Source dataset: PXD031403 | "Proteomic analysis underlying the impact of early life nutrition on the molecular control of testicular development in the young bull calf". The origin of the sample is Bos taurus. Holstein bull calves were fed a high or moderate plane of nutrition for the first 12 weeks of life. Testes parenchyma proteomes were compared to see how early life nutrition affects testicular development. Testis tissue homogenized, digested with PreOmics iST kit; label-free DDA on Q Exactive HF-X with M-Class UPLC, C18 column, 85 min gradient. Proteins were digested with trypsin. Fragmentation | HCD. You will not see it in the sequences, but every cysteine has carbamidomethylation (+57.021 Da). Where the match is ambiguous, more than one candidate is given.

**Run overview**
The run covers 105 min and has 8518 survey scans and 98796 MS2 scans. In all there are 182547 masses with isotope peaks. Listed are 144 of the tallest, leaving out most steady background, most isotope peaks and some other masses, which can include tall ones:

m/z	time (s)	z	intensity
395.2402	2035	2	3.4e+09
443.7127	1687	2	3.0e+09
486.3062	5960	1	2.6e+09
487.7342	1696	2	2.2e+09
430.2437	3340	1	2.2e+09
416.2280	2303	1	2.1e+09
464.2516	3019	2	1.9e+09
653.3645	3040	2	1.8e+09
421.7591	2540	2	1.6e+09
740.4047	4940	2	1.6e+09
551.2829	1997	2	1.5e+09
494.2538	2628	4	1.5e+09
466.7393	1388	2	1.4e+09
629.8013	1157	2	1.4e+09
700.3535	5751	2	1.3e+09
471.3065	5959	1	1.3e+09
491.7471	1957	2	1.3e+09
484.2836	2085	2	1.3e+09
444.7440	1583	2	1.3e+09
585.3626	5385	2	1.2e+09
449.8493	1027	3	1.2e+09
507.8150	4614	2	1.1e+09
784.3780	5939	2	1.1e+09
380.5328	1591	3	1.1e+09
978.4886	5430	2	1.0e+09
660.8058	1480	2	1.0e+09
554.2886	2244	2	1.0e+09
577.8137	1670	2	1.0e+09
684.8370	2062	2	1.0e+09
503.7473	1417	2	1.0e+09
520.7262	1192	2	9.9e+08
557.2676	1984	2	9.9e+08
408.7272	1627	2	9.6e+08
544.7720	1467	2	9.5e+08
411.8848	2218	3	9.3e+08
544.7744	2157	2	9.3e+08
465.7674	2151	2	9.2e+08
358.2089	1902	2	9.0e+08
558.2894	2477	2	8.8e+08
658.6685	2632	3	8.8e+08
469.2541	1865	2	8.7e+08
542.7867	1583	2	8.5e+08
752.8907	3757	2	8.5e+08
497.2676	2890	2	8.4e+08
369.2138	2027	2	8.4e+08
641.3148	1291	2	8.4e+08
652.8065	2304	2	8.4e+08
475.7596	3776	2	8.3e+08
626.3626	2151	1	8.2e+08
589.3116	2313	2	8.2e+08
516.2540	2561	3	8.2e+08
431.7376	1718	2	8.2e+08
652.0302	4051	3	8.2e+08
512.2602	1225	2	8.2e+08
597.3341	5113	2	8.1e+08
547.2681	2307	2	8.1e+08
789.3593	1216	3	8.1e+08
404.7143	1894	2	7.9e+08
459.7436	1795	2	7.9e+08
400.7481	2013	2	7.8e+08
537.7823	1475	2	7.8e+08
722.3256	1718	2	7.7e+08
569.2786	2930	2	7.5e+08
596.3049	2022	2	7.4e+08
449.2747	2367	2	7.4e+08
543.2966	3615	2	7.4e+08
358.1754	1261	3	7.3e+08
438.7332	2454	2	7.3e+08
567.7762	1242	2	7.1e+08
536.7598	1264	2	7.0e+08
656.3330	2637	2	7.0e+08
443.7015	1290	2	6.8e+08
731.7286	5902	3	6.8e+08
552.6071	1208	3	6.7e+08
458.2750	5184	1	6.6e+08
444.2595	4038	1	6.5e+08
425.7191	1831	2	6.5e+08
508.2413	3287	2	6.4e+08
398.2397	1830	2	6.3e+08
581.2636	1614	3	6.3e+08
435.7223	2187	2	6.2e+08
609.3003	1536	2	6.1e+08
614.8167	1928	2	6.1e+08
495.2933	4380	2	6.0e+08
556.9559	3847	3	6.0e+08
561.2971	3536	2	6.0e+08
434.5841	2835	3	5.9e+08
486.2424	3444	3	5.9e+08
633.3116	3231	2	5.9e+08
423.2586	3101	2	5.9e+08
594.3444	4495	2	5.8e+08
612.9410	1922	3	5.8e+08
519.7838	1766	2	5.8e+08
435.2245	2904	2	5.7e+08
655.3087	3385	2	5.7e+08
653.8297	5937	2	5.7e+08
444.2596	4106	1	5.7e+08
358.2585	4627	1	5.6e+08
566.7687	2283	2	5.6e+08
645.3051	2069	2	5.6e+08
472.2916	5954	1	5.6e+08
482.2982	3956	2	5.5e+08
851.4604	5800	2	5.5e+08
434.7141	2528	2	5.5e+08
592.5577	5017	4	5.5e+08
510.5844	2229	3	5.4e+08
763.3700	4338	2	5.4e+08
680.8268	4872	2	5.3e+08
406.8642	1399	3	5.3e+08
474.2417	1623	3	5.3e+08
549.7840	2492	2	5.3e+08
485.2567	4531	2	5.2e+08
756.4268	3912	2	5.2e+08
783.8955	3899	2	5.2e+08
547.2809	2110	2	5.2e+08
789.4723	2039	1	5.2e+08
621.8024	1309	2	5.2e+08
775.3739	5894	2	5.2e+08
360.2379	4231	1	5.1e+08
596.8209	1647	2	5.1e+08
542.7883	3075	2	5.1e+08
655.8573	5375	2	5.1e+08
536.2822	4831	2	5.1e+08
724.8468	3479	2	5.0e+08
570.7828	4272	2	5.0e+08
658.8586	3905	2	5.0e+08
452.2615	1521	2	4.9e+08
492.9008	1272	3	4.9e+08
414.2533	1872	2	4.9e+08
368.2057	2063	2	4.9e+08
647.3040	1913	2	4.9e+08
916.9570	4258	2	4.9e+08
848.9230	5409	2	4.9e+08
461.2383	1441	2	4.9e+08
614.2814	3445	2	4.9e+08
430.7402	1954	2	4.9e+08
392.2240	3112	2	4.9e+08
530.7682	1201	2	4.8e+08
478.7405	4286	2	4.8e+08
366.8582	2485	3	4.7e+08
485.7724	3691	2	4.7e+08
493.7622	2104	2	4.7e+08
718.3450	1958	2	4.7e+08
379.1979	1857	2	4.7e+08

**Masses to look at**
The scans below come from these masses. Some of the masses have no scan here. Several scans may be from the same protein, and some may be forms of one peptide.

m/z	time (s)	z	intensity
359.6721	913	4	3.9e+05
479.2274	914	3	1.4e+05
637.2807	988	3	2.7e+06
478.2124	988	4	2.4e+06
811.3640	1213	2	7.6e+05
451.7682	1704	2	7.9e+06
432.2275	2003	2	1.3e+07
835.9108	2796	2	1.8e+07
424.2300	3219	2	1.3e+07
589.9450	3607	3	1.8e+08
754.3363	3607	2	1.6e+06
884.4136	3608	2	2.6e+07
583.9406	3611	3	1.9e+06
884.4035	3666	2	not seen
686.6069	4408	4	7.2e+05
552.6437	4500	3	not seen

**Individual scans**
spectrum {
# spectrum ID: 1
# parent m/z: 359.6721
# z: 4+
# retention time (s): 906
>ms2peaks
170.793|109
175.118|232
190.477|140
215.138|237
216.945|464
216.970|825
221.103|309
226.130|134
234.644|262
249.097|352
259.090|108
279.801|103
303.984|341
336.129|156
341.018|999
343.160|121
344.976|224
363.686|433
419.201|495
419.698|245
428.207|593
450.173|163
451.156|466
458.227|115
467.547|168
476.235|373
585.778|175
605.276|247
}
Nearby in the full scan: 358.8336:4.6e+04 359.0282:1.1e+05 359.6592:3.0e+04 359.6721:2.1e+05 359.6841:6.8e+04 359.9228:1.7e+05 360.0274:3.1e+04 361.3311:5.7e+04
Suggested sequence: QHSDLEEEHRR 0.99
Source protein: Golgi integral membrane protein 4 (GOLIM4, E1BAB5)
Assignments:
y(1) 175.12
y(3)(2+) 234.64
y(5)(2+) 363.69
y(6)(2+) 428.21
y(9)(2+) 585.78
y(3)-NH3(2+) 226.13
y(6)-H2O(2+) 419.20
y(6)-NH3(2+) 419.70
y(7)-NH3(2+) 476.24
b(2)-NH3 249.10
b(3)-NH3 336.13
b(4)-H2O 450.17
b(4)-NH3 451.16
EE internal 259.09

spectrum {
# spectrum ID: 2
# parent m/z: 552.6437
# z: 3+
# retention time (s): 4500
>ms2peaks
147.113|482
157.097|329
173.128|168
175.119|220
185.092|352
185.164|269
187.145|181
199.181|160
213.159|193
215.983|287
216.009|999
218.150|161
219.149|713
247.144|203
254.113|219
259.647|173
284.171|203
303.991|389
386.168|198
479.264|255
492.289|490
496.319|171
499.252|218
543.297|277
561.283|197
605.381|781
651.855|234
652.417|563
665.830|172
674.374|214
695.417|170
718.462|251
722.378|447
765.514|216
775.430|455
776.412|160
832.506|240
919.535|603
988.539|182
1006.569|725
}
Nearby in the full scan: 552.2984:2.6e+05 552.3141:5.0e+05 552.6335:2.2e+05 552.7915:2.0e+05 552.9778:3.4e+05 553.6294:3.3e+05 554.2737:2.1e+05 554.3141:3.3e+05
Suggested sequence: unknown

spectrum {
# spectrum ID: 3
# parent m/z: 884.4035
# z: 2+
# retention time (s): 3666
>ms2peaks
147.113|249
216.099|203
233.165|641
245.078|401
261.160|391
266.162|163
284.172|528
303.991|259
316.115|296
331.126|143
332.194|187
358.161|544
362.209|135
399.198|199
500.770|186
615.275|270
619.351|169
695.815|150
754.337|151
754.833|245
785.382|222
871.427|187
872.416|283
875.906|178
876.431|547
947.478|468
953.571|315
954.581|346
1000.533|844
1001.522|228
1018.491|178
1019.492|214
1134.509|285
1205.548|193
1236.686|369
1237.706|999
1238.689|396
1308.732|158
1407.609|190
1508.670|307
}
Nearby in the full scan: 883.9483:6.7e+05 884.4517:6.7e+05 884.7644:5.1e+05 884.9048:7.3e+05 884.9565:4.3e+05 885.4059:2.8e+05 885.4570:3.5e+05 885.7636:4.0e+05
Suggested sequence: IFTSDADFSGITNDHK 0.85; else another sequence or form 0.15
Source protein: Endopin 2C (Q32T06)
Assignments:
y(1) 147.11
y(2) 284.17
y(3) 399.20
y(8) 871.43
y(9) 1018.49
y(14)(2+) 754.34
b(2) 261.16
b(3) 362.21
y(2)-H2O 266.16
a(2) 233.17
p-NH3(2+) 875.91
TND internal 331.13
y(14)(2+) isotope 754.83
y(9) isotope 1019.49

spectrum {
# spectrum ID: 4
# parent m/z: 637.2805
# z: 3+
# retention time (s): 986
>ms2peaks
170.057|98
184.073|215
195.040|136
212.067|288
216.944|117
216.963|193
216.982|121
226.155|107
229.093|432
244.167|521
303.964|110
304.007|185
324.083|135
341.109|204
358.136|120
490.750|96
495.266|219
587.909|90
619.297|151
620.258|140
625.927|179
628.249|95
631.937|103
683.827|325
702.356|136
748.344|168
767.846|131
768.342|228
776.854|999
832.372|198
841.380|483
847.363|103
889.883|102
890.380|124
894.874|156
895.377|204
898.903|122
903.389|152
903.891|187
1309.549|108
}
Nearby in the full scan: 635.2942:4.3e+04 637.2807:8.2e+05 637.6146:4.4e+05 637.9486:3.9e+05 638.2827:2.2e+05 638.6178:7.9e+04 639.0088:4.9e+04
Suggested sequence: NNEGEEQEVRDDNHPK 0.99
Source protein: Golgi integral membrane protein 4 (GOLIM4, E1BAB5)
Assignments:
y(2) 244.17
y(4) 495.27
y(8)(2+) 490.75
y(10)(2+) 619.30
y(11)(2+) 683.83
y(12)(2+) 748.34
y(13)(2+) 776.85
y(14)(2+) 841.38
b(2) 229.09
b(3) 358.14
y(2)-H2O 226.16
y(13)-H2O(2+) 767.85
y(13)-NH3(2+) 768.34
y(14)-H2O(2+) 832.37
y(15)-NH3(2+) 889.88
b(2)-NH3 212.07
b(3)-NH3 341.11
y(15)-NH3(2+) isotope 890.38

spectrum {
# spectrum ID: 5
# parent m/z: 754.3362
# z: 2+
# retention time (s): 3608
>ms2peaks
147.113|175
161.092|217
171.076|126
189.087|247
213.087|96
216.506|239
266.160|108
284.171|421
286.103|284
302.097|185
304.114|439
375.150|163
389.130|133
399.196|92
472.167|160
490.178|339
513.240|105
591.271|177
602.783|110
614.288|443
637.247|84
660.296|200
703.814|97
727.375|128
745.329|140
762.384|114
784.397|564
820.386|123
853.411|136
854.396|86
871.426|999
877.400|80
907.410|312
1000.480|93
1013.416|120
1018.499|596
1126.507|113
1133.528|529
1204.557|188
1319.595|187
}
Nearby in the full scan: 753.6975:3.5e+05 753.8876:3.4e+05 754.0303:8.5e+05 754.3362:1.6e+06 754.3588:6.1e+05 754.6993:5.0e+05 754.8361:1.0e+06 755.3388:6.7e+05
Against scan 3, this peptide measures about 260.13 Da lighter. Shared peaks include that scan's y(1), y(2), y(3), y(8) and y(9).
Suggested sequence: TSDADFSGITNDHK 0.99
Source protein: Endopin 2C (Q32T06)
Assignments:
y(1) 147.11
y(2) 284.17
y(3) 399.20
y(4) 513.24
y(5) 614.29
y(6) 727.38
y(7) 784.40
y(8) 871.43
y(9) 1018.50
y(10) 1133.53
y(11) 1204.56
y(11)(2+) 602.78
y(12) 1319.60
y(12)(2+) 660.30
y(13)(2+) 703.81
b(2) 189.09
b(3) 304.11
b(4) 375.15
b(5) 490.18
b(6) 637.25
y(2)-H2O 266.16
y(8)-H2O 853.41
y(8)-NH3 854.40
y(9)-H2O 1000.48
b(2)-H2O 171.08
b(3)-H2O 286.10
b(5)-H2O 472.17
a(2) 161.09
p-H2O(2+) 745.33
DAD internal 302.10
SDAD internal 389.13

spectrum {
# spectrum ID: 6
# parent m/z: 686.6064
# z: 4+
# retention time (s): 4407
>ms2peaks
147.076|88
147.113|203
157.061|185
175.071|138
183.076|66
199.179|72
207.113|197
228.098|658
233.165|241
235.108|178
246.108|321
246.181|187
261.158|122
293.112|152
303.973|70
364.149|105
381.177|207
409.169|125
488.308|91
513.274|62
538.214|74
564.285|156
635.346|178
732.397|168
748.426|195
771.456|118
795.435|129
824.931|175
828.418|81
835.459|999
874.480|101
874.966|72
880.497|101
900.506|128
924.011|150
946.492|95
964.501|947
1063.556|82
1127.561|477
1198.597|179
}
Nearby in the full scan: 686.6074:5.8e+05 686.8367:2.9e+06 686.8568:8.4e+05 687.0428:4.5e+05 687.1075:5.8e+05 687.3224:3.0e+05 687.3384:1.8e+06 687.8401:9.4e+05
Suggested sequence: IFTSDADFSGITNDHKLAVSQVIHK 0.60; else another sequence or form 0.40
Source protein: Endopin 2C (Q32T06), if the peptide is right
Assignments:
y(1) 147.11
y(14)(2+) 795.44
y(16)(2+) 880.50
y(17)(2+) 924.01
y(23)(3+) 828.42
b(2) 261.16
a(2) 233.17
Further peaks fit a co-eluting peptide: SSAYESLM[Oxidation]EIVK (2+, m/z 686.84): b(2) 175.07, b(3) 246.11, y(2) 246.18, b(4) 409.17, y(4) 488.31, b(5) 538.21, y(6) 748.43, y(7) 835.46, y(8) 964.50, y(9) 1127.56, y(10) 1198.60

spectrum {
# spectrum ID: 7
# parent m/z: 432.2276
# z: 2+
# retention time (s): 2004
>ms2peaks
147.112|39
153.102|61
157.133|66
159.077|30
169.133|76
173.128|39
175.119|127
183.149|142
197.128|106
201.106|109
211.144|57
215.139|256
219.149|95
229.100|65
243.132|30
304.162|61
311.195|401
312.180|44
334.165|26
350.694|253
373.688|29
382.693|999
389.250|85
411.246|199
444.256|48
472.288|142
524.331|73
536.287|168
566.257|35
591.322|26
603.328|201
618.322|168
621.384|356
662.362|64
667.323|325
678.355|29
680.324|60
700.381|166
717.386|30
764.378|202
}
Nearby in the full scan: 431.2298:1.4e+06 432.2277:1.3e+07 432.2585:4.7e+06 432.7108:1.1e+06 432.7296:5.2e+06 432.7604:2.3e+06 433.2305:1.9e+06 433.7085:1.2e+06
Suggested sequence: VPMM[Oxidation]TLR 0.98
Source protein: Endopin 2C (Q32T06)
Assignments:
y(1) 175.12
y(3) 389.25
y(4) 536.29
y(5) 667.32
y(5)(2+) 334.17
y(6) 764.38
y(6)(2+) 382.69
b(2) 197.13
y(4)-CH4SO 472.29
y(5)-CH4SO 603.33
y(6)-CH4SO 700.38
y(6)-CH4SO(2+) 350.69
y(6)-H2O(2+) 373.69
a(2) 169.13

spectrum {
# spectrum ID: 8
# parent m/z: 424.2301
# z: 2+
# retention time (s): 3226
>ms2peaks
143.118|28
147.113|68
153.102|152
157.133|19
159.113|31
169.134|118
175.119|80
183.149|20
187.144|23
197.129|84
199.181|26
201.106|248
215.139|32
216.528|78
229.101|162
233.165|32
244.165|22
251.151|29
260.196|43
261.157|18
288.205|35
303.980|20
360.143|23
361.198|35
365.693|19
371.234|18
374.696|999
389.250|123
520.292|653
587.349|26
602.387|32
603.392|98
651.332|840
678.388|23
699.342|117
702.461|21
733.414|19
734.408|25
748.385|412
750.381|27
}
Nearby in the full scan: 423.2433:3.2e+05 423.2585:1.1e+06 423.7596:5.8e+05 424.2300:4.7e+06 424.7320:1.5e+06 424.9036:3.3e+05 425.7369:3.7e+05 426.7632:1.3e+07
Relative to scan 7, this peptide measures about 16.00 Da lighter. Recurring here: that scan's b(2), y(1) and y(3). Shifted by that mass, divided by the ion's charge: that scan's y(4) to 520.29, y(5) to 651.33, y(6) to 748.39, y(6)(2+) to 374.70.
Suggested sequence: VPMMTLR 0.99
Source protein: Endopin 2C (Q32T06)
Assignments:
y(1) 175.12
y(2) 288.21
y(3) 389.25
y(4) 520.29
y(5) 651.33
y(6) 748.39
y(6)(2+) 374.70
b(2) 197.13
y(6)-H2O(2+) 365.69
a(2) 169.13
TL-CO internal 187.14
PM-CO internal 201.11
TL internal 215.14
PM internal 229.10
PMM internal 360.14

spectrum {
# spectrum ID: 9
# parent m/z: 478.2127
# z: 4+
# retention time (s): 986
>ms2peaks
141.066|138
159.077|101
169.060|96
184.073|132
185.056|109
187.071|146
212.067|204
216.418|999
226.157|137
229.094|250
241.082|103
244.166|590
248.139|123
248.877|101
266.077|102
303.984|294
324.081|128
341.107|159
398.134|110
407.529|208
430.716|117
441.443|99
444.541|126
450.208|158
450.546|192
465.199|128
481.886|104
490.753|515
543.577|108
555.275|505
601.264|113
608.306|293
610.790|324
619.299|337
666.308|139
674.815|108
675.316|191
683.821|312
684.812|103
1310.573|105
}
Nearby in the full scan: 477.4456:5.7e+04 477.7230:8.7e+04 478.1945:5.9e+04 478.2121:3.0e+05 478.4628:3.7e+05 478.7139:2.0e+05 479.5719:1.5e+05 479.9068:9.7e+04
Same neutral mass as scan 4, in a different charge state and at about the same time. Recurring here: scan 4's b(2), y(2), y(8)(2+), y(10)(2+) and y(11)(2+).
Suggested sequence: NNEGEEQEVRDDNHPK 0.90
Source protein: Golgi integral membrane protein 4 (GOLIM4, E1BAB5)
Assignments:
y(2) 244.17
y(4)(2+) 248.14
y(8)(2+) 490.75
y(9)(2+) 555.28
y(10)(2+) 619.30
y(11)(2+) 683.82
b(2) 229.09
y(2)-H2O 226.16
y(10)-NH3(2+) 610.79
y(11)-H2O(2+) 674.82
y(11)-NH3(2+) 675.32
b(2)-NH3 212.07
b(3)-NH3 341.11
b(4)-NH3 398.13
EG-CO internal 159.08
EG-H2O internal 169.06
EG internal 187.07

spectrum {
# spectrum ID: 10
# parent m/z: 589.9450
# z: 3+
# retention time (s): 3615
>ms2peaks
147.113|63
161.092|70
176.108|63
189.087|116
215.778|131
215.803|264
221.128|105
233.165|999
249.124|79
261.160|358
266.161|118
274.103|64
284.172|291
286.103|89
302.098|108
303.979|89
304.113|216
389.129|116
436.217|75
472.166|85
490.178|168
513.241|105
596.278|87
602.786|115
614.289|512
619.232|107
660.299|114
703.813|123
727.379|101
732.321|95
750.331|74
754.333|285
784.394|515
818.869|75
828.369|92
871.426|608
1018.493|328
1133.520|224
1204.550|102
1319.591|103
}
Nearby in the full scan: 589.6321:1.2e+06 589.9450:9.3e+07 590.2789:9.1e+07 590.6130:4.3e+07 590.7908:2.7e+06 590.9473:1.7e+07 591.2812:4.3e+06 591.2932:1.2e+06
The same neutral mass as scan 3, at another charge. Recurring here: that scan's b(2), y(1), y(2), y(8), y(9) and y(14)(2+).
Suggested sequence: IFTSDADFSGITNDHK 0.99
Source protein: Endopin 2C (Q32T06)
Assignments:
y(1) 147.11
y(2) 284.17
y(4) 513.24
y(5) 614.29
y(6) 727.38
y(7) 784.39
y(8) 871.43
y(8)(2+) 436.22
y(9) 1018.49
y(10) 1133.52
y(11) 1204.55
y(11)(2+) 602.79
y(12) 1319.59
y(12)(2+) 660.30
y(13)(2+) 703.81
y(14)(2+) 754.33
b(2) 261.16
b(7) 750.33
y(2)-H2O 266.16
y(5)-H2O 596.28
y(15)-H2O(2+) 818.87
b(7)-H2O 732.32
a(2) 233.17
TS-CO internal 161.09
TS internal 189.09
FT-CO internal 221.13
FT internal 249.12
SDA internal 274.10
TSD-H2O internal 286.10
DAD internal 302.10
TSD internal 304.11
SDAD internal 389.13

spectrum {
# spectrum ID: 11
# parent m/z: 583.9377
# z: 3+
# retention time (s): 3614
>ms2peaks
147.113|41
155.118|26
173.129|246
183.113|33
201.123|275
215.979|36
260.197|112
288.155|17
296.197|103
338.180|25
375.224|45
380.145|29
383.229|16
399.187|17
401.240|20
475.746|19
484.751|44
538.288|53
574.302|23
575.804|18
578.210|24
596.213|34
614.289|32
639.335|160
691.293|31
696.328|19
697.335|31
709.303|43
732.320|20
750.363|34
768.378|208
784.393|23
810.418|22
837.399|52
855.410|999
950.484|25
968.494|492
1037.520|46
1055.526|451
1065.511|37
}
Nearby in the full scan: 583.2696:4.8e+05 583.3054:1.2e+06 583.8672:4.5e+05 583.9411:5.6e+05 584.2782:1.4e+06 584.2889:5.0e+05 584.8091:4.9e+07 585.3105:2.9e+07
Suggested sequence: IFT[Dehydrated]SDADFSGITNDHK 0.10; else IFTSD[Dehydrated]ADFSGITNDHK 0.05; else IFTSDAD[Dehydrated]FSGITNDHK 0.05; else IFTS[Dehydrated]DADFSGITNDHK 0.05; else another sequence or form 0.75
Too few site-determining ions to place the modification firmly.
Source protein: Endopin 2C (Q32T06), if the peptide is right
Assignments for the leading candidate:
y(1) 147.11
y(5) 614.29
y(7) 784.39
b(7) 732.32

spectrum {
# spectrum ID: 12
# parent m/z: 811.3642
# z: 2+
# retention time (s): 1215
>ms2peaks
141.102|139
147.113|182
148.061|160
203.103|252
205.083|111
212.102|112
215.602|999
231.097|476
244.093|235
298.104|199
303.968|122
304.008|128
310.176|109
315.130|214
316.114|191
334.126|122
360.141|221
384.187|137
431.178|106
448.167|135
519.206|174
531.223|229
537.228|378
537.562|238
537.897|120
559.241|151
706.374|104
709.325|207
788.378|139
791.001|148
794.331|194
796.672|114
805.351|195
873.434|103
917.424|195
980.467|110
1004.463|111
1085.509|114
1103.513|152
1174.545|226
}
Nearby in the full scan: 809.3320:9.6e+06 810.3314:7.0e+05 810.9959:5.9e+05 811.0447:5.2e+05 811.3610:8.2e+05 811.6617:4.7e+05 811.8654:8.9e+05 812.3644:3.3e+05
Suggested sequence: TEEAQKTESVANEGE 0.99
Source protein: High mobility group nucleosome-binding domain-containing protein 3 (HMGN3, Q3ZBV4)
Assignments:
y(1) 148.06
y(2) 205.08
y(3) 334.13
y(4) 448.17
y(5) 519.21
b(2) 231.10
b(3) 360.14
b(4) 431.18
b(5) 559.24
b(7) 788.38
b(8) 917.42
b(9) 1004.46
b(10) 1103.51
b(11) 1174.55
b(13)(2+) 709.33
y(3)-H2O 316.11
b(10)-H2O 1085.51
a(2) 203.10
NE internal 244.09
ANE internal 315.13

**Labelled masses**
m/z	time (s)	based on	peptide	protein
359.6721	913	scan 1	QHSDLEEEHRR	GOLIM4
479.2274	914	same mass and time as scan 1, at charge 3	QHSDLEEEHRR	GOLIM4
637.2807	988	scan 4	NNEGEEQEVRDDNHPK	GOLIM4
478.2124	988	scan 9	NNEGEEQEVRDDNHPK	GOLIM4
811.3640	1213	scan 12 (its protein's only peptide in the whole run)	TEEAQKTESVANEGE	HMGN3 (rests on one peptide)
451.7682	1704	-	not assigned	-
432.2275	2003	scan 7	VPMM[Oxidation]TLR	Endopin 2C (Q32T06)
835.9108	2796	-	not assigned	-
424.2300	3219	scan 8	VPMMTLR	Endopin 2C (Q32T06)
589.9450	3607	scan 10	IFTSDADFSGITNDHK	Endopin 2C (Q32T06)
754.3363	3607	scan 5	TSDADFSGITNDHK	Endopin 2C (Q32T06)
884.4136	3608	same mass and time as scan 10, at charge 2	IFTSDADFSGITNDHK	Endopin 2C (Q32T06)
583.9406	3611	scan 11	IFT[Dehydrated]SDADFSGITNDHK (only a guess)	Endopin 2C (Q32T06), if the peptide is right
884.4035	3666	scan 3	IFTSDADFSGITNDHK	Endopin 2C (Q32T06)
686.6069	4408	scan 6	IFTSDADFSGITNDHKLAVSQVIHK (uncertain)	Endopin 2C (Q32T06), if the peptide is right
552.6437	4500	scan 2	not assigned	-

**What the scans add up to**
- Scans 1, 4 and 9: 2 peptides of Golgi integral membrane protein 4 (GOLIM4, E1BAB5). These scans cover residues 131-141 and 651-666 of its 695 residues.
- Scans 3, 5, 7, 8 and 10: 3 peptides of Endopin 2C (Q32T06). These scans cover residues 235-241 and 329-344 of its 414 residues. Scans 6 and 11 may belong here too.